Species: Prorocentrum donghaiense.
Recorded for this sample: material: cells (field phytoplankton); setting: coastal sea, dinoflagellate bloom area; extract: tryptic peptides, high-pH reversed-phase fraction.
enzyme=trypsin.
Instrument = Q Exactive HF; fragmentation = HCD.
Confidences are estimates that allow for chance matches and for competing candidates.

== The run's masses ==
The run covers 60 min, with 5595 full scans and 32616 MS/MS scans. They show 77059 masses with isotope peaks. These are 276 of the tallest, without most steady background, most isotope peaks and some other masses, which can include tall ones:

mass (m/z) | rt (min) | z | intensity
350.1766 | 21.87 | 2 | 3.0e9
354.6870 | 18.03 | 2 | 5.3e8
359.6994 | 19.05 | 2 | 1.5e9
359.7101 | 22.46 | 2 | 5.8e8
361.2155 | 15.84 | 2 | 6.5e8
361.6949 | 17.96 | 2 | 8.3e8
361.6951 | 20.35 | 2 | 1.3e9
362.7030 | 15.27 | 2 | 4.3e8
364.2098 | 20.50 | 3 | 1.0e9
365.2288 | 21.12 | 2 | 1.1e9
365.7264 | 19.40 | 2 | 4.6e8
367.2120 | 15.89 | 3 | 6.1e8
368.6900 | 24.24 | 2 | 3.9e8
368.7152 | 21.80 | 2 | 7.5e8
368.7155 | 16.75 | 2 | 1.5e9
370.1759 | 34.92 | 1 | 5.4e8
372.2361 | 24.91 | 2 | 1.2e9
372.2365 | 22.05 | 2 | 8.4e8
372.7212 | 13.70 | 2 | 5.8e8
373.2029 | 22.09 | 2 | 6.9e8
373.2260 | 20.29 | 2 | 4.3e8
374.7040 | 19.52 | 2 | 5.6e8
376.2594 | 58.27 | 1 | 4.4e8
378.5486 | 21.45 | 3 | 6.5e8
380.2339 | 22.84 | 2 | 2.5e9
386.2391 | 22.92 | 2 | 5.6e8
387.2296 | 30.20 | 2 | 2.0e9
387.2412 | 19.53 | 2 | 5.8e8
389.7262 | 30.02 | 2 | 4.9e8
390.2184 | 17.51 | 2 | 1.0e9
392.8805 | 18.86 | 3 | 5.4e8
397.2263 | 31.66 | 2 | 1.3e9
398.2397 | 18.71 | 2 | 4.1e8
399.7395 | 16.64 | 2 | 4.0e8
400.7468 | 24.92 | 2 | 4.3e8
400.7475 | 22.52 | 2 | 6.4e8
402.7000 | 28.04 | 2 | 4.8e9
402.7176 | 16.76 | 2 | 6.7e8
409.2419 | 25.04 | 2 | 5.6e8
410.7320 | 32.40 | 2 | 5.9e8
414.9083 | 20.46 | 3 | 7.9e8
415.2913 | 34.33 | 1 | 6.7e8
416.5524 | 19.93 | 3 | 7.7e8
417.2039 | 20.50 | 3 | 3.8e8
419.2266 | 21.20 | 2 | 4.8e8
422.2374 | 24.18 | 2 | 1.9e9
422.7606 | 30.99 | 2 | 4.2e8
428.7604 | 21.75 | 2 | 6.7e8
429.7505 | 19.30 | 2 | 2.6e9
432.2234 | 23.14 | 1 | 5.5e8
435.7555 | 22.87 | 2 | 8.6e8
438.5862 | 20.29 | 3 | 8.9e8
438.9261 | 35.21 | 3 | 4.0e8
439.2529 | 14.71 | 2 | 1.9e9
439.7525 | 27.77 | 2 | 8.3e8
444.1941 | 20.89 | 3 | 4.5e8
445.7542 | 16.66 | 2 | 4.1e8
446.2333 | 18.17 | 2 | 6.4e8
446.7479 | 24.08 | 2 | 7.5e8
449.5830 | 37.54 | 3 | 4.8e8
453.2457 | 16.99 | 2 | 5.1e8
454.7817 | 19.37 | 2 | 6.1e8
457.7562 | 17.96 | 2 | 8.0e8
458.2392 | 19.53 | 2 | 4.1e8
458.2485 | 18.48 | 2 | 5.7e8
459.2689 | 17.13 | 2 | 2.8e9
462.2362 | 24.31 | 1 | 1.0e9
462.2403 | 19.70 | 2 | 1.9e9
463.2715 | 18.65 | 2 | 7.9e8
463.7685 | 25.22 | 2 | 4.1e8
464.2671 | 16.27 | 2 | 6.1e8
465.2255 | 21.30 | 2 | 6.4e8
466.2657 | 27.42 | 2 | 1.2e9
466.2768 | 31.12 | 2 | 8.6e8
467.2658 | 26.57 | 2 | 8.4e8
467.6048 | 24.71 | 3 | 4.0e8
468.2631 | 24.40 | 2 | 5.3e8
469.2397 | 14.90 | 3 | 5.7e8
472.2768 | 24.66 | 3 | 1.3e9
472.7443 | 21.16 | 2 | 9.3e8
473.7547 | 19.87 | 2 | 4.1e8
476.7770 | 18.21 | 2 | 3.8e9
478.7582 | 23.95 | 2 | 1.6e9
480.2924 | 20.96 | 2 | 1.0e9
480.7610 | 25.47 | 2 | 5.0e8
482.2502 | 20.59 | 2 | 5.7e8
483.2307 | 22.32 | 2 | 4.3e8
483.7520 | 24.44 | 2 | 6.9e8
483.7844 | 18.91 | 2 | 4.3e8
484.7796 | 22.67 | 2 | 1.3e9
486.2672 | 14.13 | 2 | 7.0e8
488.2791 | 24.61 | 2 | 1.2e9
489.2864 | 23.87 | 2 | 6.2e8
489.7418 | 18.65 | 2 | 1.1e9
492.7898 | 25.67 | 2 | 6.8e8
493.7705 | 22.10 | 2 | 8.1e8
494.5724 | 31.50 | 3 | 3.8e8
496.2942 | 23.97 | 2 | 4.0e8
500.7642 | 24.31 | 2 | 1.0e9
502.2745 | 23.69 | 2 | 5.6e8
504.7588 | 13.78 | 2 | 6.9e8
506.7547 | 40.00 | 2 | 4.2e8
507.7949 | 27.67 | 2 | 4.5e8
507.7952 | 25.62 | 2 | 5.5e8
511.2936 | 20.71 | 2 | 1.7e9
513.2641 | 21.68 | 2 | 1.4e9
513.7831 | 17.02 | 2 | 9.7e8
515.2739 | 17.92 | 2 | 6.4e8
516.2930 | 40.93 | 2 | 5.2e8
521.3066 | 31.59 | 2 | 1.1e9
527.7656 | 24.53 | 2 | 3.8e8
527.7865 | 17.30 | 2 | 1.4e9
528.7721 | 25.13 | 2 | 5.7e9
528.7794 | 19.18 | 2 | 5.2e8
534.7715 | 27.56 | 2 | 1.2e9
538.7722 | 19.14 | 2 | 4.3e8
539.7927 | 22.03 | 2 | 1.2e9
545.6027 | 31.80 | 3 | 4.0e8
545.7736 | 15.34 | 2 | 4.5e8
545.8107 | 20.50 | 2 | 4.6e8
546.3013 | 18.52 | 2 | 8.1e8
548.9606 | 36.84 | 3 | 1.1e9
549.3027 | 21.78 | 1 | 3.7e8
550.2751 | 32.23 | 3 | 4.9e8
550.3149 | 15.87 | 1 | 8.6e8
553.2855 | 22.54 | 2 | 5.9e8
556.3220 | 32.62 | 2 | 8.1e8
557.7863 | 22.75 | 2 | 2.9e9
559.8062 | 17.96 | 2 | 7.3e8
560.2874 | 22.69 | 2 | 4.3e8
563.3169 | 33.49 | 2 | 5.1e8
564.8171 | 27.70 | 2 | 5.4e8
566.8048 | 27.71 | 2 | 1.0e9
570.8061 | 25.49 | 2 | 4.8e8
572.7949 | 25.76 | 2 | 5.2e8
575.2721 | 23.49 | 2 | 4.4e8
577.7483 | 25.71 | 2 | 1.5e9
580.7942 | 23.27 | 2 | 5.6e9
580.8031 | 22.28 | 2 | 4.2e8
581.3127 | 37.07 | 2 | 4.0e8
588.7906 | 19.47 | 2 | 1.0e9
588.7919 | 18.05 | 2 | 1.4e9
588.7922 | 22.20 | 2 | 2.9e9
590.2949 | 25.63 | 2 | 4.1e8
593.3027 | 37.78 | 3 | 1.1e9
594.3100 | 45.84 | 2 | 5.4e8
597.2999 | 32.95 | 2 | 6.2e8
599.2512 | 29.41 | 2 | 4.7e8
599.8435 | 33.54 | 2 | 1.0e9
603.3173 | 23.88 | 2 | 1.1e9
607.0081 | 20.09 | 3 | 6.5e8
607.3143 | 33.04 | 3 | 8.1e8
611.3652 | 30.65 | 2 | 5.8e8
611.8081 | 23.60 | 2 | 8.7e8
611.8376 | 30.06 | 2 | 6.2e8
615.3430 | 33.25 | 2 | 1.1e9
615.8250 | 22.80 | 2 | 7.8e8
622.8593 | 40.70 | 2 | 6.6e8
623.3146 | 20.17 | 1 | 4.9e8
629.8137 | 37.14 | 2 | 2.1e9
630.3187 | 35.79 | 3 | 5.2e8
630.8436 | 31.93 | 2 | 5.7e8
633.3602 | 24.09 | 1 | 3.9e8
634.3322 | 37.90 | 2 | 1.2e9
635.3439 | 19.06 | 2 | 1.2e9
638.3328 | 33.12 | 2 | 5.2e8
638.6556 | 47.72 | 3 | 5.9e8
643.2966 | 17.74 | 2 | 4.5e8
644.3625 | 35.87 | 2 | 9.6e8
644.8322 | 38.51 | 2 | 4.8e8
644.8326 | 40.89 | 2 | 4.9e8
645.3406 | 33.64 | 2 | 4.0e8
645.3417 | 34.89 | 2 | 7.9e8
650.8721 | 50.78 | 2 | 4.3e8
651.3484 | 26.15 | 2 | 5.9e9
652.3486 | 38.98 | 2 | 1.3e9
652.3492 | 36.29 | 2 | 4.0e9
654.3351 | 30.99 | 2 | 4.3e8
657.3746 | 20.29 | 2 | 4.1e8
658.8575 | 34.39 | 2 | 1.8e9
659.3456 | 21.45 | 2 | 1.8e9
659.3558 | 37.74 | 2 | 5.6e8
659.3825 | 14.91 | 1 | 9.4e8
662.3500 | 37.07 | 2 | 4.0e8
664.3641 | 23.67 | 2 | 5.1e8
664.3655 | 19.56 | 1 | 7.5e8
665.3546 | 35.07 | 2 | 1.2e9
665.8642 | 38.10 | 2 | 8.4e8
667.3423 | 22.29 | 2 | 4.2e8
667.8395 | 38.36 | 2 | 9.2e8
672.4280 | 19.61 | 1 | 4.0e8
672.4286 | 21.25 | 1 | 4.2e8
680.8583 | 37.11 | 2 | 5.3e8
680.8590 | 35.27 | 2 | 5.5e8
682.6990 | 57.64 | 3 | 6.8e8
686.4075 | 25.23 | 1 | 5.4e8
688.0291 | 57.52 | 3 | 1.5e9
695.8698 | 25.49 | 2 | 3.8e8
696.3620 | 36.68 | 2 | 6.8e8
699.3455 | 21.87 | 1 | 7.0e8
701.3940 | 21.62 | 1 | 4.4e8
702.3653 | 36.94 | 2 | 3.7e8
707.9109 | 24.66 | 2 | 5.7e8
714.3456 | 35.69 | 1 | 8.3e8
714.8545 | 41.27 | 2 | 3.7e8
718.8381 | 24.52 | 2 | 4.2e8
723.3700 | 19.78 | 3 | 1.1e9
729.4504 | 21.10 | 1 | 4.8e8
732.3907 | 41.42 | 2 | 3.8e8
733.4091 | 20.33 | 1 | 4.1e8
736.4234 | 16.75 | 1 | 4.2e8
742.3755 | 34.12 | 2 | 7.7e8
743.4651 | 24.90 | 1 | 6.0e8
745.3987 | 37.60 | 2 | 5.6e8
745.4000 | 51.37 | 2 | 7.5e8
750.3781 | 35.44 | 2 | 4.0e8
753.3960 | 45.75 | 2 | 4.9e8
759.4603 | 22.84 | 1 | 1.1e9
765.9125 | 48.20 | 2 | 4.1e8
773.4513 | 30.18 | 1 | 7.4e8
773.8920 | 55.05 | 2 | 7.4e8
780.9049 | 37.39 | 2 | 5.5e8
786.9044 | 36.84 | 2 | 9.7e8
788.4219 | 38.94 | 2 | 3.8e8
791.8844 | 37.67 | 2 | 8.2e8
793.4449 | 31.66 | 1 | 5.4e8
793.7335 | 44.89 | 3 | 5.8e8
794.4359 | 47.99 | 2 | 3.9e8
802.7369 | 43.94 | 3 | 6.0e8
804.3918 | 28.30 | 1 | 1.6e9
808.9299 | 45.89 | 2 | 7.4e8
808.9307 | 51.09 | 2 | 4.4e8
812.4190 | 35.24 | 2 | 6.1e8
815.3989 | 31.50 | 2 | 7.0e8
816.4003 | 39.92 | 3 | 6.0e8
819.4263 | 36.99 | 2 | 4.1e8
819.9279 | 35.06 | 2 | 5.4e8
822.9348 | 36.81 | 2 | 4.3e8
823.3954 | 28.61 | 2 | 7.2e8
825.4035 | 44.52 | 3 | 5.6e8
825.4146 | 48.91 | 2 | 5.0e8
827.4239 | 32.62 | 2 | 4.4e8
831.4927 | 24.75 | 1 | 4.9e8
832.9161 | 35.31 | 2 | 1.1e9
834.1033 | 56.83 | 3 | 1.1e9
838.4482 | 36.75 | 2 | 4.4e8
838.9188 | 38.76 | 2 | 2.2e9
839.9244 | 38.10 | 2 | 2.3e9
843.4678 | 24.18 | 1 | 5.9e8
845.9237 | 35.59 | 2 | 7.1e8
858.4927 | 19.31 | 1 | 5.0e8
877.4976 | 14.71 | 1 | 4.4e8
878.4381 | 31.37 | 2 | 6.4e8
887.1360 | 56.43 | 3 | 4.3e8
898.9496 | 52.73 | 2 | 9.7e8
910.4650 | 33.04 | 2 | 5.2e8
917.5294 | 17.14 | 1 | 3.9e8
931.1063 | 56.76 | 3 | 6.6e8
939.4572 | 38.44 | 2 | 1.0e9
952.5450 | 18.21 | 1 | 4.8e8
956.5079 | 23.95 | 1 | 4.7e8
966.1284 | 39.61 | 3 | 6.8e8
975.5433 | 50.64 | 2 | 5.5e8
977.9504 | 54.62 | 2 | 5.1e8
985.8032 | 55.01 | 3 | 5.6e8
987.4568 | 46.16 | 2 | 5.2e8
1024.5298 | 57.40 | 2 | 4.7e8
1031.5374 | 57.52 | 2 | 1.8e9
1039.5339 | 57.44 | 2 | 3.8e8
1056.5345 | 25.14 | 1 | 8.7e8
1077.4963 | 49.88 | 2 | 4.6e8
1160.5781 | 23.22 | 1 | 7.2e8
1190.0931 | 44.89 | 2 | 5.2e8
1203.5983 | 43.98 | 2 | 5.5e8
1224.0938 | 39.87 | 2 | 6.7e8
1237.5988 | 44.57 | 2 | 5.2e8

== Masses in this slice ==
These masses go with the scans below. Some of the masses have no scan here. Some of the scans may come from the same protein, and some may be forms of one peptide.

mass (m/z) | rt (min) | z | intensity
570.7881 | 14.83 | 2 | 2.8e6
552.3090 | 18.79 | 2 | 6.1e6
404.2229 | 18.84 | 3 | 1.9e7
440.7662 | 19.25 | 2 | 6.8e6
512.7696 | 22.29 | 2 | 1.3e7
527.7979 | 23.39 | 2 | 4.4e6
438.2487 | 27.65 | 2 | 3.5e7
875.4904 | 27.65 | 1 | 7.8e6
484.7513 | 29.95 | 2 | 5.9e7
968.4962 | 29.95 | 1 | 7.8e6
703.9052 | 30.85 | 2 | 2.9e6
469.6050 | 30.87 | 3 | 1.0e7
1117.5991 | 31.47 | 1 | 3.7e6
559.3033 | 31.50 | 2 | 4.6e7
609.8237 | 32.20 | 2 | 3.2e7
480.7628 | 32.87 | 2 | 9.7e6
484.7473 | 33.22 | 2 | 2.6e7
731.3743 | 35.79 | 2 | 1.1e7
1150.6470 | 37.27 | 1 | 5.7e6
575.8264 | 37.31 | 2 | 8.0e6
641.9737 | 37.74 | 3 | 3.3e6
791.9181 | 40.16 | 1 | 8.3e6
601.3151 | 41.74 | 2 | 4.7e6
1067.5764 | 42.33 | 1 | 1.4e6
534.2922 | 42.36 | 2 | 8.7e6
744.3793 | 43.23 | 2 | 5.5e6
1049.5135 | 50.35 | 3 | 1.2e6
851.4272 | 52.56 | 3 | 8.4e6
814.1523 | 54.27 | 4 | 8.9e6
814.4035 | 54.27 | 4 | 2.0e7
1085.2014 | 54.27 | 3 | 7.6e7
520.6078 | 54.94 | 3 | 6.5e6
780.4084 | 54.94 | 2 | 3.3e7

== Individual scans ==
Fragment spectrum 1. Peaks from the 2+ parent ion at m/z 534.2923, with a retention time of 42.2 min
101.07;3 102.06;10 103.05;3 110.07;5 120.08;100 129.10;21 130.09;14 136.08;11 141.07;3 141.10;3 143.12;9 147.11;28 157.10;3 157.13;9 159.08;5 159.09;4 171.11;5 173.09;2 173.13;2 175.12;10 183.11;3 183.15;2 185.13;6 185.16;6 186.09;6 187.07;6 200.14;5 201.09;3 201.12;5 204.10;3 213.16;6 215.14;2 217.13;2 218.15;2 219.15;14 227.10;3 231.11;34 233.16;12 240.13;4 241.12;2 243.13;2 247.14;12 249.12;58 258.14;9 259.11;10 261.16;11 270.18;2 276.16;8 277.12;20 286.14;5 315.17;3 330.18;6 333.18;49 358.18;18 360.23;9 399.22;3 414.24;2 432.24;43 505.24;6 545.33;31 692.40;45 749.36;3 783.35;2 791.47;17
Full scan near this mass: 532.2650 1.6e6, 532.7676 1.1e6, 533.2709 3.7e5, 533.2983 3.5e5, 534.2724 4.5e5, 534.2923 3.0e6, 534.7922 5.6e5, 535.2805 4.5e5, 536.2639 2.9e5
Peptide call: EFVFLVGEK - high
Protein: Uncharacterized protein (PCOR1329_LOCUS62465, A0ABN9W287, Prorocentrum cordatum)
What each peak is: 147.11 y1+; 276.16 y2+; 333.18 y3+; 432.24 y4+; 545.33 y5+; 692.40 y6+; 791.47 y7+; 277.12 b2+; 129.10 y1-H2O+; 130.09 y1-NH3+; 258.14 y2-H2O+; 315.17 y3-H2O+; 414.24 y4-H2O+; 259.11 b2-H2O+; 358.18 b3-H2O+; 505.24 b4-H2O+; 102.06 a1+; 249.12 a2+; 157.10 int VG; 159.08 int GE-CO; 185.16 int LV-CO; 187.07 int GE; 213.16 int LV; 219.15 int FV-CO; 233.16 int FL-CO; 247.14 int FV; 261.16 int FL; 270.18 int LVG; 286.14 int VGE; 360.23 int VFL; 399.22 int LVGE; 120.08 imm F

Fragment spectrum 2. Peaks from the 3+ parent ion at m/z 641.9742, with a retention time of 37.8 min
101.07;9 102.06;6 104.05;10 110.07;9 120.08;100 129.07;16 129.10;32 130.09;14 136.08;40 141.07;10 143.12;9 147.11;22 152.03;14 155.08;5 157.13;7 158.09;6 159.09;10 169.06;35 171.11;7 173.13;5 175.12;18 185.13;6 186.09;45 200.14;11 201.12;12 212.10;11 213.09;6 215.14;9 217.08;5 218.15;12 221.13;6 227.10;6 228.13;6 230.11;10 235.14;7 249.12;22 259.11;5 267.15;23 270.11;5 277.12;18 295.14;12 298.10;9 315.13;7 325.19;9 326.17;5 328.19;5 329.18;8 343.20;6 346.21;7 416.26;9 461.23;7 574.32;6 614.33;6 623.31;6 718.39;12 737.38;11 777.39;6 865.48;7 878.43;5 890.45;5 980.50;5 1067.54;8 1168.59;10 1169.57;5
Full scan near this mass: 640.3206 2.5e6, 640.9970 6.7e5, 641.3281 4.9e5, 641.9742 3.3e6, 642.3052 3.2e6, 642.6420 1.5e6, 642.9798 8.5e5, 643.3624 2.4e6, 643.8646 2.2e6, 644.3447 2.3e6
Peptide call: GQEFFFTSDKYLDQAK - high
Protein: Uncharacterized protein (PCOR1329_LOCUS62465, A0ABN9W287, Prorocentrum cordatum)
What each peak is: 147.11 y1+; 218.15 y2+; 346.21 y3+; 461.23 y4+; 574.32 y5+; 737.38 y6+; 865.48 y7+; 980.50 y8+; 1067.54 y9+; 1168.59 y10+; 186.09 b2+; 315.13 b3+; 129.10 y1-H2O+; 130.09 y1-NH3+; 200.14 y2-H2O+; 201.12 y2-NH3+; 328.19 y3-H2O+; 329.18 y3-NH3+; 169.06 b2-NH3+; 298.10 b3-NH3+; 158.09 a2+; 221.13 int FT-CO; 249.12 int FT; 259.11 int EF-H2O; 267.15 int FF-CO; 277.12 int EF; 295.14 int FF; 101.07 imm Q; 102.06 imm E; 120.08 imm F; 136.08 imm Y

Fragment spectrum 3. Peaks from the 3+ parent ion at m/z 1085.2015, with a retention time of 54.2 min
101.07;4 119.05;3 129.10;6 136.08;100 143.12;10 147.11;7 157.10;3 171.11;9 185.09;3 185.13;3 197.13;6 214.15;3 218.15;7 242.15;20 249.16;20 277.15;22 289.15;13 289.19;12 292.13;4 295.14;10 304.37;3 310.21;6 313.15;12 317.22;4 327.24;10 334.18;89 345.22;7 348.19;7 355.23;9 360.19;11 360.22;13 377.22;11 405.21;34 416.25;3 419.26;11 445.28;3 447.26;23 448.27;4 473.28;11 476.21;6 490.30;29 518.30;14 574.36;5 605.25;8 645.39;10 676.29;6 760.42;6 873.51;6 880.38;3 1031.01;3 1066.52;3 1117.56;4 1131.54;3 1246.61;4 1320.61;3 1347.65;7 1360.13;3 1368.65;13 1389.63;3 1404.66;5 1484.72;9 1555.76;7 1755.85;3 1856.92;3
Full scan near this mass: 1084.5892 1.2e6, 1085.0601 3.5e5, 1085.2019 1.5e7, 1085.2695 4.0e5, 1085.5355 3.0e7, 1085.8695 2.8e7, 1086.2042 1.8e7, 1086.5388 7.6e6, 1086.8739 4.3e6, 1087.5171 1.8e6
Peptide call: GIYLAPSQYEAGFTSLAHTEEDIDATIAAAK - high
Protein: glutamate-1-semialdehyde 2,1-aminomutase (PCOR1329_LOCUS13405, A0ABN9QQ86, Prorocentrum cordatum)
What each peak is: 147.11 y1+; 218.15 y2+; 289.19 y3+; 360.22 y4+; 574.36 y6+; 645.39 y7+; 760.42 y8+; 873.51 y9+; 1117.56 y11+; 1246.61 y12+; 1347.65 y13+; 1484.72 y14+; 1555.76 y15+; 1856.92 y18+; 1031.01 y20++; 1066.52 y21++; 1368.65 y26++; 171.11 b2+; 334.18 b3+; 447.26 b4+; 518.30 b5+; 129.10 y1-H2O+; 1360.13 y26-NH3++; 143.12 a2+; 419.26 a4+; 490.30 a5+; 157.10 int PS-CO; 185.09 int PS; 185.13 int LA; 249.16 int IY-CO; 277.15 int IY; 292.13 int QY; 295.14 int PSQ-H2O; 313.15 int PSQ; 348.19 int YLA; 476.21 int PSQY; 605.25 int PSQYE; 676.29 int PSQYEA; 101.07 imm Q; 136.08 imm Y

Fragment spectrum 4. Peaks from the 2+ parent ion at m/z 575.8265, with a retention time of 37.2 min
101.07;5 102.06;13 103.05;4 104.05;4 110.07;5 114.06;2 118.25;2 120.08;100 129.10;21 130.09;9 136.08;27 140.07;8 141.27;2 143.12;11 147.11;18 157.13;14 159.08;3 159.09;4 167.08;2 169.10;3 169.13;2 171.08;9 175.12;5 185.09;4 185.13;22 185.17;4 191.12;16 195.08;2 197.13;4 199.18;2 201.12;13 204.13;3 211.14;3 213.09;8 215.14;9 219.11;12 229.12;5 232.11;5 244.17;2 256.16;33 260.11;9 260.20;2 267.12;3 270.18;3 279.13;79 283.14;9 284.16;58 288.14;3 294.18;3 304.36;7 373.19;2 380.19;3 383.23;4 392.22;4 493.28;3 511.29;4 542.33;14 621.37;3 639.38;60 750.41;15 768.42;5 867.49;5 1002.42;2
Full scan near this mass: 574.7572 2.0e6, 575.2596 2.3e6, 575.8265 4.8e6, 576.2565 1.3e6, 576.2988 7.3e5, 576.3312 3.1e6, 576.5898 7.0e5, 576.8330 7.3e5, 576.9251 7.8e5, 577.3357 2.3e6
Peptide call: [+42.0106]-AGLVEPPANLK - high
Protein: Uncharacterized protein (PCOR1329_LOCUS40131, A0ABN9TL17, Prorocentrum cordatum)
What each peak is: 147.11 y1+; 260.20 y2+; 542.33 y5+; 639.38 y6+; 768.42 y7+; 867.49 y8+; 114.06 b1+; 171.08 b2+; 284.16 b3+; 383.23 b4+; 129.10 y1-H2O+; 130.09 y1-NH3+; 750.41 y7-H2O+; 256.16 a3+; 270.18 int GLV; 283.14 int PAN; 380.19 int PPAN; 493.28 int PPANL; 102.06 imm E

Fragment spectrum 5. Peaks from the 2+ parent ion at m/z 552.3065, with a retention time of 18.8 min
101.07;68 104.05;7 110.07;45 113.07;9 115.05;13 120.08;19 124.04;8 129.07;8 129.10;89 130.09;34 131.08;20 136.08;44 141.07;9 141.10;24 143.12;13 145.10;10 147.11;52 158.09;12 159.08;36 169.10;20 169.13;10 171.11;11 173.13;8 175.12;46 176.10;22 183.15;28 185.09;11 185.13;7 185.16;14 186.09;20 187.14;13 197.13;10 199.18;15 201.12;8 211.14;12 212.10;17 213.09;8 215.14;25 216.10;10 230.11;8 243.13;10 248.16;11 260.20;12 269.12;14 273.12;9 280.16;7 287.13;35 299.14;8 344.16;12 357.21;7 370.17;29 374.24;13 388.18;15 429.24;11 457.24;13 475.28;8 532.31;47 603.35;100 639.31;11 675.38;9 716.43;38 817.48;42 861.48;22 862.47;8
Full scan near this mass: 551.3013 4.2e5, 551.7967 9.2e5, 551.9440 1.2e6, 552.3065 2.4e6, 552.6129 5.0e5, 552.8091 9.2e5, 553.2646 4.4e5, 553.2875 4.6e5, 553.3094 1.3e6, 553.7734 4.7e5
Peptide call: TGQTIAGTNIK - high
Protein: TGS domain-containing protein (PCOR1329_LOCUS53156, A0ABN9V3F9, Prorocentrum cordatum)
What each peak is: 147.11 y1+; 260.20 y2+; 374.24 y3+; 475.28 y4+; 532.31 y5+; 603.35 y6+; 716.43 y7+; 817.48 y8+; 159.08 b2+; 287.13 b3+; 388.18 b4+; 129.10 y1-H2O+; 130.09 y1-NH3+; 357.21 y3-NH3+; 141.07 b2-H2O+; 269.12 b3-H2O+; 370.17 b4-H2O+; 131.08 a2+; 212.10 int AGT-H2O; 230.11 int AGT; 273.12 int GTN; 344.16 int AGTN; 101.07 imm Q

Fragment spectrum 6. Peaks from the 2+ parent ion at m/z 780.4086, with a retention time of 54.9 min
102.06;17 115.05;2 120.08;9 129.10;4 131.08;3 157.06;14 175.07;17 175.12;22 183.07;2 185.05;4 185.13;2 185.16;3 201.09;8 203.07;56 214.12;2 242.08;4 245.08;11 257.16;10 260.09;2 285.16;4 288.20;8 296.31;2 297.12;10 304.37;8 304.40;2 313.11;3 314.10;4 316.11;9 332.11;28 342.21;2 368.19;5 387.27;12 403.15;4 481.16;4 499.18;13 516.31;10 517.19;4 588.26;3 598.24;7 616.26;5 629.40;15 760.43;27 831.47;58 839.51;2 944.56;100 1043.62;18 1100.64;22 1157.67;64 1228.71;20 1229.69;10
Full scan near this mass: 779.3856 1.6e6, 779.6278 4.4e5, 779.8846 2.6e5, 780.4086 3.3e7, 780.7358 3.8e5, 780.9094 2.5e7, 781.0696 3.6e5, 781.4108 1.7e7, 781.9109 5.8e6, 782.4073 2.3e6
Peptide call: SDEAGGVLAMLEVIR - high
Protein: RRM domain-containing protein (PCOR1329_LOCUS37341, A0ABN9TAY4, Prorocentrum cordatum)
What each peak is: 175.12 y1+; 288.20 y2+; 387.27 y3+; 516.31 y4+; 629.40 y5+; 760.43 y6+; 831.47 y7+; 944.56 y8+; 1043.62 y9+; 1100.64 y10+; 1157.67 y11+; 1228.71 y12+; 203.07 b2+; 332.11 b3+; 403.15 b4+; 517.19 b6+; 616.26 b7+; 185.05 b2-H2O+; 314.10 b3-H2O+; 499.18 b6-H2O+; 598.24 b7-H2O+; 175.07 a2+; 115.05 int GG; 183.07 int EA-H2O; 185.13 int LA; 201.09 int EA; 214.12 int GGV; 245.08 int DE; 285.16 int AGGV; 316.11 int DEA; 102.06 imm E

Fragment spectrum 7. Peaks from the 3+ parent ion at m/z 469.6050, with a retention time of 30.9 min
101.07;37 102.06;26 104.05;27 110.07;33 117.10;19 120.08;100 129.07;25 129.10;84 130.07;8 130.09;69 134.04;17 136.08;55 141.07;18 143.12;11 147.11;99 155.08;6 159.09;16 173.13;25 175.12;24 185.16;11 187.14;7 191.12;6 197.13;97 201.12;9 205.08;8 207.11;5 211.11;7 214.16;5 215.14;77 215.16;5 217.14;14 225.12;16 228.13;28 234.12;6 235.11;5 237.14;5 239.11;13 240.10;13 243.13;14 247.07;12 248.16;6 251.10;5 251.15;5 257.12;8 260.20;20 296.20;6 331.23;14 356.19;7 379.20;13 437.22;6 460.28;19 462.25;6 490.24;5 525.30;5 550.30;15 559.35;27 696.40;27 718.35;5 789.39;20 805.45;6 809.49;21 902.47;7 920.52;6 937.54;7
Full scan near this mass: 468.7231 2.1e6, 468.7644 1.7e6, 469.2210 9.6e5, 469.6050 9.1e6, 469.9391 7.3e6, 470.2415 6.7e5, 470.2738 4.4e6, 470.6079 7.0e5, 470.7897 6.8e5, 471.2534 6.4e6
Peptide call: ELVQQIHVEALK - high
Protein: RNA helicase (PCOR1329_LOCUS47250, A0ABN9UDF6, Prorocentrum cordatum)
What each peak is: 147.11 y1+; 260.20 y2+; 331.23 y3+; 460.28 y4+; 559.35 y5+; 696.40 y6+; 809.49 y7+; 937.54 y8+; 243.13 b2+; 129.10 y1-H2O+; 130.09 y1-NH3+; 920.52 y8-NH3+; 225.12 b2-H2O+; 102.06 a1+; 215.14 a2+; 356.19 int VQQ; 437.22 int HVEA; 101.07 imm Q; 110.07 imm H

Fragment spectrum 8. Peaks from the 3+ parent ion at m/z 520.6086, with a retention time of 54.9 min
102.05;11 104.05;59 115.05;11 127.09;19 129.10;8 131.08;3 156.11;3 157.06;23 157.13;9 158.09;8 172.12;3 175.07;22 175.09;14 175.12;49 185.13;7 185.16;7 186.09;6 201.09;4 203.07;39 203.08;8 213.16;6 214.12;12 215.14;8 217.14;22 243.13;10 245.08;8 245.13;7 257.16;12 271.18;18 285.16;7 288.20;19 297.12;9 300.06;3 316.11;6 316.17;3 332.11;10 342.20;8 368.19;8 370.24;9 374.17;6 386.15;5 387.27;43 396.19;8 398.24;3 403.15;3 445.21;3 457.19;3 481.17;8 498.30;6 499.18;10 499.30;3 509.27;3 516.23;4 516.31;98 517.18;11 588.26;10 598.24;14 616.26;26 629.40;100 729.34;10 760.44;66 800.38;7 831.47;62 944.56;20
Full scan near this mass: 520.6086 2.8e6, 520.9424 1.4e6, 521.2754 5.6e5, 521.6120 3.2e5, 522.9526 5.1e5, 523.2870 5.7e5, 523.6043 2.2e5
The same neutral mass as scan 6, in a different charge state and at about the same time. Shared peaks include that scan's y1+, y2+, y3+, y4+, y5+, y6+, y7+ and y8+.
Peptide call: SDEAGGVLAMLEVIR - high
Protein: RRM domain-containing protein (PCOR1329_LOCUS37341, A0ABN9TAY4, Prorocentrum cordatum)
What each peak is: 175.12 y1+; 288.20 y2+; 387.27 y3+; 516.31 y4+; 629.40 y5+; 760.44 y6+; 831.47 y7+; 944.56 y8+; 203.07 b2+; 332.11 b3+; 403.15 b4+; 517.18 b6+; 616.26 b7+; 729.34 b8+; 800.38 b9+; 158.09 y1-NH3+; 271.18 y2-NH3+; 370.24 y3-NH3+; 498.30 y4-H2O+; 499.18 b6-H2O+; 598.24 b7-H2O+; 175.07 a2+; 588.26 a7+; 115.05 int GG; 157.13 int LA-CO; 175.09 int AM-CO; 185.13 int LA; 185.16 int VL-CO; 186.09 int AGG; 201.09 int EA; 203.08 int AM; 213.16 int VL; 214.12 int GGV; 215.14 int LE-CO; 217.14 int ML-CO; 243.13 int LE; 245.08 int DE; 245.13 int ML; 285.16 int AGGV; 316.11 int DEA; 316.17 int LAM; 342.20 int LEV; 374.17 int MLE; 445.21 int AMLE; 102.05 imm E; 104.05 imm M

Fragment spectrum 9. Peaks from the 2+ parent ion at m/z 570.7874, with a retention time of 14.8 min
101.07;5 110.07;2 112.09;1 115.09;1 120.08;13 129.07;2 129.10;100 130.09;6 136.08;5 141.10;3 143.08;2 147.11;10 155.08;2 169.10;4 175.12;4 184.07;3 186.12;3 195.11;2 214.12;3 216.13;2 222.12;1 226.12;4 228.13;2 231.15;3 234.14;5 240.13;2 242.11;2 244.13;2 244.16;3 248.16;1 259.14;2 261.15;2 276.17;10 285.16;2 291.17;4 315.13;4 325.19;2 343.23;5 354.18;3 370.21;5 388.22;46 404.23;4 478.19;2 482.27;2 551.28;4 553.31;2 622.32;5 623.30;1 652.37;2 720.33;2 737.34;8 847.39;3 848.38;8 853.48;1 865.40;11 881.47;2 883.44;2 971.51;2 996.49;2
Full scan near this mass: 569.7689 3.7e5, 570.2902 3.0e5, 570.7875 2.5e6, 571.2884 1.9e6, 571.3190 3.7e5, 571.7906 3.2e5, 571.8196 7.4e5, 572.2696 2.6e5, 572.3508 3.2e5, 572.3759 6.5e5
Peptide call: no peptide assigned

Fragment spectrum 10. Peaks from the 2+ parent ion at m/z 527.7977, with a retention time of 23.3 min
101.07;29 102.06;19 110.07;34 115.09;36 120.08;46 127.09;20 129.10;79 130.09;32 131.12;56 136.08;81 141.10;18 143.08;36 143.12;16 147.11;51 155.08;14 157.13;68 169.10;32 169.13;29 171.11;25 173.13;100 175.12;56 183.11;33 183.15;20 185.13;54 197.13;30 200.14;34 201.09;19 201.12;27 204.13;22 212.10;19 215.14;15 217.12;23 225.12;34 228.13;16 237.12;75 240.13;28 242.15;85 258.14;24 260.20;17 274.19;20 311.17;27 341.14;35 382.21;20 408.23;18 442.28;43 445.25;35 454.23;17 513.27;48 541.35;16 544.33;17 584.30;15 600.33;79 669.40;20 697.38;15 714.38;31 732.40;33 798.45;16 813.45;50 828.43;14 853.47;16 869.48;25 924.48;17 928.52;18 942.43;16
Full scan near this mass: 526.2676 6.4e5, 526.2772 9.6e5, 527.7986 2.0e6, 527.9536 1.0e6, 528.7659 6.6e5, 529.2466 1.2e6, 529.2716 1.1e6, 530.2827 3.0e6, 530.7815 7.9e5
Peptide call: IQVNPNELK - high
Protein: K Homology domain-containing protein (PCOR1329_LOCUS34949, A0ABN9T2L6, Prorocentrum cordatum)
What each peak is: 147.11 y1+; 260.20 y2+; 600.33 y5+; 714.38 y6+; 242.15 b2+; 129.10 y1-H2O+; 130.09 y1-NH3+; 924.48 y8-NH3+; 225.12 b2-NH3+; 101.07 imm Q; 102.06 imm E

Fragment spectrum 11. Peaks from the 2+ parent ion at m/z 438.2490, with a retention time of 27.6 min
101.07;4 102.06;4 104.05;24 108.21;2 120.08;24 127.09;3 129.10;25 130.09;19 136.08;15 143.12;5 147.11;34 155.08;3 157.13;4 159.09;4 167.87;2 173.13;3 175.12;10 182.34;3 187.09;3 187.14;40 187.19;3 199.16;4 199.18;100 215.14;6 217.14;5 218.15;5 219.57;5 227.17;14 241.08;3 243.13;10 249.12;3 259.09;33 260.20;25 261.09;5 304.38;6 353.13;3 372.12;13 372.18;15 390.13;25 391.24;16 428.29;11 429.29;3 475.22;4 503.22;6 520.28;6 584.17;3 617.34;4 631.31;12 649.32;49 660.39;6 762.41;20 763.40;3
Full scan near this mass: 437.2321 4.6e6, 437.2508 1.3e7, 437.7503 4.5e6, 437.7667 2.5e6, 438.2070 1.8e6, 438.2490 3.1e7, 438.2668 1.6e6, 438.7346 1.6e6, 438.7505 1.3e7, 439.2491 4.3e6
Peptide call: LIEEMIK - fairly high
Protein: RRM domain-containing protein (PCOR1329_LOCUS37341, A0ABN9TAY4, Prorocentrum cordatum)
What each peak is: 147.11 y1+; 260.20 y2+; 391.24 y3+; 520.28 y4+; 649.32 y5+; 762.41 y6+; 227.17 b2+; 129.10 y1-H2O+; 130.09 y1-NH3+; 631.31 y5-H2O+; 199.18 a2+; 215.14 int IE-CO; 241.08 int EE-H2O; 243.13 int IE; 259.09 int EE; 261.09 int EM; 372.12 int EEM-H2O; 372.18 int IEE; 390.13 int EEM; 503.22 int IEEM; 102.06 imm E; 104.05 imm M

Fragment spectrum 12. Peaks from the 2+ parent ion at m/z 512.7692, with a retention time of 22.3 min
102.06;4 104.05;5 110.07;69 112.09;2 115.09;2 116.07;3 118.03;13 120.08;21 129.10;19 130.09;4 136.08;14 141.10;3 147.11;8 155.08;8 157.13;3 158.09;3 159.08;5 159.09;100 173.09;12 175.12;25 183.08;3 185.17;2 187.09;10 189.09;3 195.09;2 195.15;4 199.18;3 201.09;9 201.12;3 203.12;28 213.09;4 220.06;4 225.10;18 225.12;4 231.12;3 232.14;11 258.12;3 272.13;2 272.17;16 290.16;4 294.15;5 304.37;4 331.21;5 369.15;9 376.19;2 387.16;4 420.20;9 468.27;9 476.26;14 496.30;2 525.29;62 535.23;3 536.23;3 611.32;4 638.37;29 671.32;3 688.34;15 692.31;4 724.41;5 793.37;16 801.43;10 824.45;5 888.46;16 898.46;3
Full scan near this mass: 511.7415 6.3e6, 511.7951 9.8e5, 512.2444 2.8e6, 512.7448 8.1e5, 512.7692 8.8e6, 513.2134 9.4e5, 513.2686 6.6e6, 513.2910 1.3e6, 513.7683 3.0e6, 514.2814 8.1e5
Peptide call: EAWIGHVGR - high
Protein: PH domain-containing protein (PCOR1329_LOCUS71803, A0ABN9X386, Prorocentrum cordatum)
What each peak is: 175.12 y1+; 232.14 y2+; 331.21 y3+; 468.27 y4+; 525.29 y5+; 638.37 y6+; 824.45 y7+; 201.09 b2+; 387.16 b3+; 158.09 y1-NH3+; 183.08 b2-H2O+; 369.15 b3-H2O+; 102.06 a1+; 173.09 a2+; 195.09 int GH; 258.12 int AW; 294.15 int GHV; 110.07 imm H; 112.09 imm R-NH3; 159.09 imm W

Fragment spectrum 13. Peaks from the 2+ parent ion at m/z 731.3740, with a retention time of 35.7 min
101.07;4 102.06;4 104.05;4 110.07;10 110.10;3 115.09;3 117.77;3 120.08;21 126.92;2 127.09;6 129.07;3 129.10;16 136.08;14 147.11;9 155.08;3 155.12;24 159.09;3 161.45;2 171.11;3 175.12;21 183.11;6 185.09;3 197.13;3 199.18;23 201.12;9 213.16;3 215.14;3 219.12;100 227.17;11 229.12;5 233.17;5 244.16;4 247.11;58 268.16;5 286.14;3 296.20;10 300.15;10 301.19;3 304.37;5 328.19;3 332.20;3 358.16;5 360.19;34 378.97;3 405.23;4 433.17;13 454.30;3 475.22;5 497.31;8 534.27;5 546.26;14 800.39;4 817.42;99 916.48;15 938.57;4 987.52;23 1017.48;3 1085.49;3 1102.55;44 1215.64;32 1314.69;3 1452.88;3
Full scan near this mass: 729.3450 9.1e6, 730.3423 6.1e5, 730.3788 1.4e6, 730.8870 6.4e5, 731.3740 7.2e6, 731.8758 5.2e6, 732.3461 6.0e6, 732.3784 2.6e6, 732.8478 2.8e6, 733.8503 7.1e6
Peptide call: M[+15.9949]VIDAVPSVEMVR - high
Protein: glutamate-1-semialdehyde 2,1-aminomutase (PCOR1329_LOCUS13405, A0ABN9QQ86, Prorocentrum cordatum)
What each peak is: 175.12 y1+; 405.23 y3+; 534.27 y4+; 817.42 y7+; 916.48 y8+; 987.52 y9+; 1102.55 y10+; 1215.64 y11+; 1314.69 y12+; 247.11 b2+; 360.19 b3+; 475.22 b4+; 546.26 b5+; 800.39 y7-NH3+; 183.11 b2-CH4SO+; 296.20 b3-CH4SO+; 219.12 a2+; 332.20 a3+; 171.11 int AV; 185.09 int PS; 197.13 int VP; 201.12 int ID-CO; 213.16 int VI; 229.12 int ID; 268.16 int AVP; 286.14 int DAV; 300.15 int IDA; 102.06 imm E; 104.05 imm M

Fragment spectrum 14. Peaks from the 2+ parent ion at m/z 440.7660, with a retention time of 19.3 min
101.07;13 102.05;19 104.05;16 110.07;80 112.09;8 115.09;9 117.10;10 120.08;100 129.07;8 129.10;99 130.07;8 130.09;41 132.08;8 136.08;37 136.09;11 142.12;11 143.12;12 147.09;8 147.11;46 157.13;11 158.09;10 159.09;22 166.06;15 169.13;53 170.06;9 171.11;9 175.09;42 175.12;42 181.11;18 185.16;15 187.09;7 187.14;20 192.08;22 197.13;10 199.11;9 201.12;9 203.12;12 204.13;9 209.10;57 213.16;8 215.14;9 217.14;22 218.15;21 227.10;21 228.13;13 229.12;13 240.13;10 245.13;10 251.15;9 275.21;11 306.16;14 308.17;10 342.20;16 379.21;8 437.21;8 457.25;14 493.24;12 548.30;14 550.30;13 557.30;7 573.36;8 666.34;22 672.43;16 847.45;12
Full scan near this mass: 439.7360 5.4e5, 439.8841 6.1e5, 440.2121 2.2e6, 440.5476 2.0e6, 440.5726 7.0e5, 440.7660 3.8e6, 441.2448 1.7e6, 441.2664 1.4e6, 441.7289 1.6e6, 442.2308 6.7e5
Peptide call: VHAELLAK - fairly high
Protein: Uncharacterized protein (PCOR1329_LOCUS34023, A0ABN9SZC2, Prorocentrum cordatum)
What each peak is: 147.11 y1+; 218.15 y2+; 573.36 y5+; 308.17 b3+; 437.21 b4+; 550.30 b5+; 129.10 y1-H2O+; 130.09 y1-NH3+; 201.12 y2-NH3+; 102.05 imm E; 110.07 imm H

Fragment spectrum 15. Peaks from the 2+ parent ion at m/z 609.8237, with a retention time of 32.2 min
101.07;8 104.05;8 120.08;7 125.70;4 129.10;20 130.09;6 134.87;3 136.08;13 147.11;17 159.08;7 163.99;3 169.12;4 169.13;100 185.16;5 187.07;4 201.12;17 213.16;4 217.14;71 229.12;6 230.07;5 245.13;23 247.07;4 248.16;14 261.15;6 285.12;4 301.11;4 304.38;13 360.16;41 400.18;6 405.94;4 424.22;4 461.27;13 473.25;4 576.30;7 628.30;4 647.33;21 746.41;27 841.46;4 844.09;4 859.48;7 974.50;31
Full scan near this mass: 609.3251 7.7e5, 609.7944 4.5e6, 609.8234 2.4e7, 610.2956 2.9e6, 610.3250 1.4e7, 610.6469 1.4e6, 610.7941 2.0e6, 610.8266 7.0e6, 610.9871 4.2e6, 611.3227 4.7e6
Peptide call: LMDIVADNVTK - high
Protein: Glycerate dehydrogenase (PCOR1329_LOCUS23278, A0ABN9RSF5, Prorocentrum cordatum)
What each peak is: 147.11 y1+; 248.16 y2+; 461.27 y4+; 576.30 y5+; 647.33 y6+; 746.41 y7+; 859.48 y8+; 974.50 y9+; 245.13 b2+; 360.16 b3+; 129.10 y1-H2O+; 130.09 y1-NH3+; 841.46 y8-H2O+; 217.14 a2+; 159.08 int AD-CO; 187.07 int AD; 201.12 int VT; 229.12 int DI; 230.07 int DN; 247.07 int MD; 301.11 int ADN; 400.18 int VADN; 104.05 imm M

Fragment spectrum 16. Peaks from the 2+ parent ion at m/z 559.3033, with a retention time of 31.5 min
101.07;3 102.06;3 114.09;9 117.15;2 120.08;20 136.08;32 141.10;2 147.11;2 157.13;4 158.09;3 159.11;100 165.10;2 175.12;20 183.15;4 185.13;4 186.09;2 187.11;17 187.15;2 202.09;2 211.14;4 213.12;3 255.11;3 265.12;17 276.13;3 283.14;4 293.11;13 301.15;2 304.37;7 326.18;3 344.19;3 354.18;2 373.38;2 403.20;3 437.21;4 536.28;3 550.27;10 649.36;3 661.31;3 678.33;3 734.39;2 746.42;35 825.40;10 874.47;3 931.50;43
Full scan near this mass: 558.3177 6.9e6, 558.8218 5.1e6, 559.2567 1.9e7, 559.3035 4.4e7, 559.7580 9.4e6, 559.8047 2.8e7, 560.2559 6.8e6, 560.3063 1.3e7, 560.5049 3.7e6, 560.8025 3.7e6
Peptide call: SVGGAPIVFDR - high
Protein: glutamate-1-semialdehyde 2,1-aminomutase (PCOR1329_LOCUS13405, A0ABN9QQ86, Prorocentrum cordatum)
What each peak is: 175.12 y1+; 437.21 y3+; 536.28 y4+; 649.36 y5+; 746.42 y6+; 874.47 y8+; 931.50 y9+; 187.11 b2+; 301.15 b4+; 158.09 y1-NH3+; 283.14 b4-H2O+; 354.18 b5-H2O+; 159.11 a2+; 183.15 int PI-CO; 186.09 int GGA; 211.14 int PI; 120.08 imm F

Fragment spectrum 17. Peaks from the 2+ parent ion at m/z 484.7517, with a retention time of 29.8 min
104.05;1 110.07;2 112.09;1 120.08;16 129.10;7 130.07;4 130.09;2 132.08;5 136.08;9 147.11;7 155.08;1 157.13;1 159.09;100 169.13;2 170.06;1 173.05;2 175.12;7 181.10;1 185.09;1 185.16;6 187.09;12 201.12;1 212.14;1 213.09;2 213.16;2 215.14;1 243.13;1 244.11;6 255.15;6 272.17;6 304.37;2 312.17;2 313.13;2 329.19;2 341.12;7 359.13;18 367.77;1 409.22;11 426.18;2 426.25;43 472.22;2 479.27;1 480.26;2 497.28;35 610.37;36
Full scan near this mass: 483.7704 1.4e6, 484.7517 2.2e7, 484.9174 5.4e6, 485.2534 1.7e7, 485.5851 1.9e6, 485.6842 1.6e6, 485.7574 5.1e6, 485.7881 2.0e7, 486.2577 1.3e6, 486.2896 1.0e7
Peptide call: DGWLAPGPR - high
Protein: Uncharacterized protein (PCOR1329_LOCUS40801, A0ABN9TNN8, Prorocentrum cordatum)
What each peak is: 175.12 y1+; 272.17 y2+; 329.19 y3+; 426.25 y4+; 497.28 y5+; 610.37 y6+; 173.05 b2+; 359.13 b3+; 472.22 b4+; 255.15 y2-NH3+; 312.17 y3-NH3+; 409.22 y4-NH3+; 480.26 y5-NH3+; 341.12 b3-H2O+; 155.08 int PG; 244.11 int GW; 112.09 imm R-NH3; 159.09 imm W

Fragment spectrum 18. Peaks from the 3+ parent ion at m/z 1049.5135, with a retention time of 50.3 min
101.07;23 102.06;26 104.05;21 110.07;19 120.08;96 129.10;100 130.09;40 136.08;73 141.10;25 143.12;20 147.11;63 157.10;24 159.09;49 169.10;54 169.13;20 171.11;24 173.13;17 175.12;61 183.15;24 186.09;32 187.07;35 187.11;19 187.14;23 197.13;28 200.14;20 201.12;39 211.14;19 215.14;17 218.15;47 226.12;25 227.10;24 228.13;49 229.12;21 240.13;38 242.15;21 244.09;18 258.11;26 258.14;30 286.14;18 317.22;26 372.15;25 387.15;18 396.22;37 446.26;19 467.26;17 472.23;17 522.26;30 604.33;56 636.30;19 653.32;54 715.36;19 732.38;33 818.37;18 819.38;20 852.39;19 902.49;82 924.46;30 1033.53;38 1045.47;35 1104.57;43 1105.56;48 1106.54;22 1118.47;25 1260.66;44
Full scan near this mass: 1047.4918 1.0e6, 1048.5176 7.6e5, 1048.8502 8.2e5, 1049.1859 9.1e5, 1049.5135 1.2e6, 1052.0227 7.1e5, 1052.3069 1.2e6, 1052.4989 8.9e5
Peptide call: VSAMTGDGVNDAPALN[+0.9840]AADIGVAMGIQGTEVAK at M+2 - medium; alternatively VSAMTGDGVNDAPALNAADIGVAMGIQGTEVAK at M+3 - very low
A deamidated peptide is hard to tell from a heavier isotope of the unmodified one.
Protein: P-type Ca(2+) transporter (PCOR1329_LOCUS32788, A0ABN9SUV8, Prorocentrum cordatum)
What each peak is, taking the likeliest candidate: 147.11 y1+; 218.15 y2+; 317.22 y3+; 446.26 y4+; 604.33 y6+; 732.38 y7+; 902.49 y9+; 1033.53 y10+; 1104.57 y11+; 1260.66 y13+; 187.11 b2+; 258.14 b3+; 818.37 b9+; 1118.47 b12+; 129.10 y1-H2O+; 130.09 y1-NH3+; 200.14 y2-H2O+; 201.12 y2-NH3+; 715.36 y7-NH3+; 169.10 b2-H2O+; 240.13 b3-H2O+; 228.13 int GVA; 258.11 int N[+0.9840]AA; 286.14 int DIG; 101.07 imm Q; 102.06 imm E; 104.05 imm M

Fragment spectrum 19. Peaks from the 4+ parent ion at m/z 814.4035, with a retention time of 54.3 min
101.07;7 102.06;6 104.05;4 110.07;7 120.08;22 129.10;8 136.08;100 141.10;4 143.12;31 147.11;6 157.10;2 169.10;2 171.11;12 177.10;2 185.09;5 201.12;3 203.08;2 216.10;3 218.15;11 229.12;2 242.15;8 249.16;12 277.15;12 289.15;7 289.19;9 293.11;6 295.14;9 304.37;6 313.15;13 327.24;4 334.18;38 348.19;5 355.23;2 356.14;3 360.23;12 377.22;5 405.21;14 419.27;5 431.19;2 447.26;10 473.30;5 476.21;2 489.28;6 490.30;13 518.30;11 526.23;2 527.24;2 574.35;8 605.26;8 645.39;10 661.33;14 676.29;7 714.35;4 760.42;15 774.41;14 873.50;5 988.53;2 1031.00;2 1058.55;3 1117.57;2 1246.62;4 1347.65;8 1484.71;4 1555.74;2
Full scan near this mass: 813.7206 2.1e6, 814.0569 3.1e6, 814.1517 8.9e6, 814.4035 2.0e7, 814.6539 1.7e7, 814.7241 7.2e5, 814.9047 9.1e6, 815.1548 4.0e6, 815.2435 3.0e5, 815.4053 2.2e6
Peptide call: GIYLAPSQYEAGFTSLAHTEEDIDATIAAAK at M+1 - high
Protein: glutamate-1-semialdehyde 2,1-aminomutase (PCOR1329_LOCUS13405, A0ABN9QQ86, Prorocentrum cordatum)
What each peak is: 147.11 y1+; 218.15 y2+; 289.19 y3+; 360.23 y4+; 473.30 y5+; 574.35 y6+; 645.39 y7+; 760.42 y8+; 873.50 y9+; 988.53 y10+; 1117.57 y11+; 1246.62 y12+; 1347.65 y13+; 1484.71 y14+; 1555.74 y15+; 1031.00 y20++; 171.11 b2+; 334.18 b3+; 447.26 b4+; 518.30 b5+; 129.10 y1-H2O+; 201.12 y2-NH3+; 143.12 a2+; 419.27 a4+; 490.30 a5+; 141.10 int AP-CO; 157.10 int PS-CO; 169.10 int AP; 185.09 int PS; 216.10 int SQ; 229.12 int DI; 249.16 int IY-CO; 277.15 int IY; 293.11 int YE; 295.14 int PSQ-H2O; 313.15 int PSQ; 348.19 int YLA; 476.21 int PSQY; 605.26 int PSQYE; 676.29 int PSQYEA; 101.07 imm Q; 102.06 imm E; 110.07 imm H; 120.08 imm F; 136.08 imm Y

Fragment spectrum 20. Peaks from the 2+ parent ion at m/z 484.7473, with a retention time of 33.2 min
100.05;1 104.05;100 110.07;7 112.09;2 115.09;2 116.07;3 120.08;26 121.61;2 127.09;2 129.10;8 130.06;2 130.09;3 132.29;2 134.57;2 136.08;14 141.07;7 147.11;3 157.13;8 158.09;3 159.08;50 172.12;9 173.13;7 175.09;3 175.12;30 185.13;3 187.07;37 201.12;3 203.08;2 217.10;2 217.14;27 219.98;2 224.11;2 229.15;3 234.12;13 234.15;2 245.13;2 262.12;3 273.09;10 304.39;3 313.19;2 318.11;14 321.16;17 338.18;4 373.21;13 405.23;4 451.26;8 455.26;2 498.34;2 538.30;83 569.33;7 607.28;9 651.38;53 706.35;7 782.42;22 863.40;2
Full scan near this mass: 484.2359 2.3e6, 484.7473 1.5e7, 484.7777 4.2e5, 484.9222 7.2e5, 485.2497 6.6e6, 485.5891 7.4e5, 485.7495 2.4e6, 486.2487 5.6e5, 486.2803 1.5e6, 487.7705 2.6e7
Peptide call: DAMISLYR - high
Protein: Protein-tyrosine sulfotransferase (PCOR1329_LOCUS27619, A0ABN9SA66, Prorocentrum cordatum)
What each peak is: 175.12 y1+; 338.18 y2+; 451.26 y3+; 538.30 y4+; 651.38 y5+; 782.42 y6+; 187.07 b2+; 318.11 b3+; 158.09 y1-NH3+; 321.16 y2-NH3+; 159.08 a2+; 173.13 int IS-CO; 175.09 int AM-CO; 201.12 int IS; 203.08 int AM; 217.14 int MI-CO; 245.13 int MI; 104.05 imm M; 112.09 imm R-NH3; 136.08 imm Y

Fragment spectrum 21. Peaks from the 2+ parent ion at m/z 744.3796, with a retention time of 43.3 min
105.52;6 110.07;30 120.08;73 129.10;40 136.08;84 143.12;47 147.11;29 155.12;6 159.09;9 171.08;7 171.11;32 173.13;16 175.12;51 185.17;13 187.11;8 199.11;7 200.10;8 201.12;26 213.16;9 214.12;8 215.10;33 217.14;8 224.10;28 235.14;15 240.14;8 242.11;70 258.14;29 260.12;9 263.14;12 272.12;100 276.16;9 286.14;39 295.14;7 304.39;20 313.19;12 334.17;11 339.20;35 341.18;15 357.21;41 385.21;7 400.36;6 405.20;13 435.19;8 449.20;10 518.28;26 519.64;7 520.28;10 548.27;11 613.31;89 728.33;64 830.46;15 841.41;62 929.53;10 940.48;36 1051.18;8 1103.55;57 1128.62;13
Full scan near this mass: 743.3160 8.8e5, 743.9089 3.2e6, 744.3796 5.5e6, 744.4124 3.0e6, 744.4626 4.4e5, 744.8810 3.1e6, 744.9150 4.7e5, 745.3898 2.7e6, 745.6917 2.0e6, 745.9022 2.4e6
Peptide call: VDGIYVIN[+0.9840]GFYAR - high
Protein: Uncharacterized protein (PCOR1329_LOCUS17962, A0ABN9R668, Prorocentrum cordatum)
What each peak is: 175.12 y1+; 613.31 y5+; 728.33 y6+; 841.41 y7+; 940.48 y8+; 1103.55 y9+; 215.10 b2+; 272.12 b3+; 385.21 b4+; 548.27 b5+; 187.11 a2+; 357.21 a4+; 520.28 a5+; 143.12 int GI-CO; 171.11 int GI; 235.14 int YV-CO; 263.14 int YV; 286.14 int DGI; 334.17 int GIY; 449.20 int DGIY; 120.08 imm F; 136.08 imm Y

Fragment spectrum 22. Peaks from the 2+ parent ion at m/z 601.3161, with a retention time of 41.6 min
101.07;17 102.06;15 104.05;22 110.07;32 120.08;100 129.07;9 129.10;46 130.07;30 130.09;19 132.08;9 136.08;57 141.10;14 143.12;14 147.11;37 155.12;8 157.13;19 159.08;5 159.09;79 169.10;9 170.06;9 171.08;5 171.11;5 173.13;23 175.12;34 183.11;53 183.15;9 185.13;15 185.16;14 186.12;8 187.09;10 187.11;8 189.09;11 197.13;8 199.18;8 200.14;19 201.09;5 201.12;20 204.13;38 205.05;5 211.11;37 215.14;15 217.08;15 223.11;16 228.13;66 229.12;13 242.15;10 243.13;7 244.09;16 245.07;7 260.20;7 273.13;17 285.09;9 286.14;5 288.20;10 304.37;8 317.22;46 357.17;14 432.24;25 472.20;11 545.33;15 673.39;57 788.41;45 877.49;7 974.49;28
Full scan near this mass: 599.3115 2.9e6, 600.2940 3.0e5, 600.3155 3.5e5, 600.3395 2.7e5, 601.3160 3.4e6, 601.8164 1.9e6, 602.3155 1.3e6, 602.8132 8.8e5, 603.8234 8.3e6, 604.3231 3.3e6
Peptide call: LNWDGALDLGK - high
Protein: Glycerate dehydrogenase (PCOR1329_LOCUS23278, A0ABN9RSF5, Prorocentrum cordatum)
What each peak is: 147.11 y1+; 204.13 y2+; 317.22 y3+; 432.24 y4+; 545.33 y5+; 673.39 y7+; 788.41 y8+; 974.49 y9+; 228.13 b2+; 129.10 y1-H2O+; 130.09 y1-NH3+; 186.12 y2-H2O+; 187.11 y2-NH3+; 211.11 b2-NH3+; 200.14 a2+; 242.15 int GAL; 244.09 int DGA; 286.14 int DLG; 357.17 int DGAL; 159.09 imm W

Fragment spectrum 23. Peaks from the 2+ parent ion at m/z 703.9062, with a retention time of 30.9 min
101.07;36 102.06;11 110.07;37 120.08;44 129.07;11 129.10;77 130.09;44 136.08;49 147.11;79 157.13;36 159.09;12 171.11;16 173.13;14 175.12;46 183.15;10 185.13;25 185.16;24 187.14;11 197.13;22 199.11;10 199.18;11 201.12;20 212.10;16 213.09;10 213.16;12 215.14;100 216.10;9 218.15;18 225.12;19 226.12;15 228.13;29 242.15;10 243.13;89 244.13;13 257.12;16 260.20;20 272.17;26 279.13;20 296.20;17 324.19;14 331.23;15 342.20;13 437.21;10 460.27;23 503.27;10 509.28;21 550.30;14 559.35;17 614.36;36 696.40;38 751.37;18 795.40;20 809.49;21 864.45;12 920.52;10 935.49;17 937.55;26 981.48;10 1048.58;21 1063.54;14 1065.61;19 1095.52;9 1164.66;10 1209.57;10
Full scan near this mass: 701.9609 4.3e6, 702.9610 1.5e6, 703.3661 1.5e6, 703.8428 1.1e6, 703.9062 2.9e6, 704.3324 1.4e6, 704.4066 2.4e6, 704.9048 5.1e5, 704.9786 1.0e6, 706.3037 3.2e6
Same neutral mass as scan 7, in a different charge state and at about the same time. Shared peaks include scan 7's y1+, y2+, y3+, y4+, y5+, y6+, y7+ and y8+.
Peptide call: ELVQQIHVEALK - high
Protein: RNA helicase (PCOR1329_LOCUS47250, A0ABN9UDF6, Prorocentrum cordatum)
What each peak is: 147.11 y1+; 260.20 y2+; 331.23 y3+; 460.27 y4+; 559.35 y5+; 696.40 y6+; 809.49 y7+; 937.55 y8+; 1065.61 y9+; 243.13 b2+; 342.20 b3+; 129.10 y1-H2O+; 130.09 y1-NH3+; 920.52 y8-NH3+; 1048.58 y9-NH3+; 225.12 b2-H2O+; 324.19 b3-H2O+; 102.06 a1+; 215.14 a2+; 157.13 int AL-CO; 185.13 int AL; 185.16 int LV-CO; 213.16 int LV; 228.13 int VQ; 242.15 int QI; 257.12 int QQ; 437.21 int HVEA; 101.07 imm Q; 110.07 imm H

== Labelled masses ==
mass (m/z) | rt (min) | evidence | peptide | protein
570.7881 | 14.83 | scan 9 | unlabelled | -
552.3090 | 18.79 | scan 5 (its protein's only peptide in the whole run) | TGQTIAGTNIK | TGS domain-containing protein (A0ABN9V3F9) (rests on one peptide)
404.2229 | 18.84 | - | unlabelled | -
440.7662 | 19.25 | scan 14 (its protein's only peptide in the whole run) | VHAELLAK | Uncharacterized protein (A0ABN9SZC2) (rests on one peptide)
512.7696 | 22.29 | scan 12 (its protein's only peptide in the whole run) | EAWIGHVGR | PH domain-containing protein (A0ABN9X386) (rests on one peptide)
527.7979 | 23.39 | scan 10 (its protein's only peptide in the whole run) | IQVNPNELK | K Homology domain-containing protein (A0ABN9T2L6) (rests on one peptide)
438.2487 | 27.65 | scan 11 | LIEEMIK | RRM domain-containing protein (A0ABN9TAY4)
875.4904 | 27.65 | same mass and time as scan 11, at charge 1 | LIEEMIK | RRM domain-containing protein (A0ABN9TAY4)
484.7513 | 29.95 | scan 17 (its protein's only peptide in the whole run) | DGWLAPGPR | Uncharacterized protein (A0ABN9TNN8) (rests on one peptide)
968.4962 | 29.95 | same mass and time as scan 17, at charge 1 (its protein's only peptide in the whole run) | DGWLAPGPR | Uncharacterized protein (A0ABN9TNN8) (rests on one peptide)
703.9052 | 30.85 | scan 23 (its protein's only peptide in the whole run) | ELVQQIHVEALK | RNA helicase (A0ABN9UDF6) (rests on one peptide)
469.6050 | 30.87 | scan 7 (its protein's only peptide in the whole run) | ELVQQIHVEALK | RNA helicase (A0ABN9UDF6) (rests on one peptide)
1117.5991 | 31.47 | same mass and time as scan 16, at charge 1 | SVGGAPIVFDR | glutamate-1-semialdehyde 2,1-aminomutase (A0ABN9QQ86)
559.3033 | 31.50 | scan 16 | SVGGAPIVFDR | glutamate-1-semialdehyde 2,1-aminomutase (A0ABN9QQ86)
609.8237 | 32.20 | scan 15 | LMDIVADNVTK | Glycerate dehydrogenase (A0ABN9RSF5)
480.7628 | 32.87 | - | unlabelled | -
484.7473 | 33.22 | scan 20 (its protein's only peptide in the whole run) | DAMISLYR | Protein-tyrosine sulfotransferase (A0ABN9SA66) (rests on one peptide)
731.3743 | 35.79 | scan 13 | M[+15.9949]VIDAVPSVEMVR | glutamate-1-semialdehyde 2,1-aminomutase (A0ABN9QQ86)
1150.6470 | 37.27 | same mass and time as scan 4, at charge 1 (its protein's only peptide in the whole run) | [+42.0106]-AGLVEPPANLK | Uncharacterized protein (A0ABN9TL17) (rests on one peptide)
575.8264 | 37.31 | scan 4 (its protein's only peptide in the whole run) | [+42.0106]-AGLVEPPANLK | Uncharacterized protein (A0ABN9TL17) (rests on one peptide)
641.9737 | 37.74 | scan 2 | GQEFFFTSDKYLDQAK | Uncharacterized protein (A0ABN9W287)
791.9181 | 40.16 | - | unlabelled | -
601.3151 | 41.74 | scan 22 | LNWDGALDLGK | Glycerate dehydrogenase (A0ABN9RSF5)
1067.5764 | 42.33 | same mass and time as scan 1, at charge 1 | EFVFLVGEK | Uncharacterized protein (A0ABN9W287)
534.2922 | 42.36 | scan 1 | EFVFLVGEK | Uncharacterized protein (A0ABN9W287)
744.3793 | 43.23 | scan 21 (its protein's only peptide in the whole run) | VDGIYVIN[+0.9840]GFYAR | Uncharacterized protein (A0ABN9R668) (rests on one peptide)
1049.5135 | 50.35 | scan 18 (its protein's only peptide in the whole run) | VSAMTGDGVNDAPALN[+0.9840]AADIGVAMGIQGTEVAK at M+2 (uncertain) | P-type Ca(2+) transporter (A0ABN9SUV8) (rests on one peptide)
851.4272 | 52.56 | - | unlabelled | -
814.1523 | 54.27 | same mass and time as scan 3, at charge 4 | GIYLAPSQYEAGFTSLAHTEEDIDATIAAAK | glutamate-1-semialdehyde 2,1-aminomutase (A0ABN9QQ86)
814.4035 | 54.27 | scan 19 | GIYLAPSQYEAGFTSLAHTEEDIDATIAAAK at M+1 | glutamate-1-semialdehyde 2,1-aminomutase (A0ABN9QQ86)
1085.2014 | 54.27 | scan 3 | GIYLAPSQYEAGFTSLAHTEEDIDATIAAAK | glutamate-1-semialdehyde 2,1-aminomutase (A0ABN9QQ86)
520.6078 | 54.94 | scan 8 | SDEAGGVLAMLEVIR | RRM domain-containing protein (A0ABN9TAY4)
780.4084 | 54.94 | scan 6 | SDEAGGVLAMLEVIR | RRM domain-containing protein (A0ABN9TAY4)

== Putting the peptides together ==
- Scans 1 and 2: 2 peptides of Uncharacterized protein (PCOR1329_LOCUS62465, A0ABN9W287, Prorocentrum cordatum). These scans cover residues 128-152 of its 540 residues.
- Scans 3, 13, 16 and 19: 3 peptides of glutamate-1-semialdehyde 2,1-aminomutase (PCOR1329_LOCUS13405, A0ABN9QQ86, Prorocentrum cordatum). These scans cover residues 122-132, 192-204 and 481-511 of its 517 residues.
- Scans 6, 8 and 11: 2 peptides of RRM domain-containing protein (PCOR1329_LOCUS37341, A0ABN9TAY4, Prorocentrum cordatum). These scans cover residues 1091-1097 and 1261-1275 of its 1524 residues.
- Scans 15 and 22: 2 peptides of Glycerate dehydrogenase (PCOR1329_LOCUS23278, A0ABN9RSF5, Prorocentrum cordatum). These scans cover residues 12-22 and 280-290 of its 302 residues.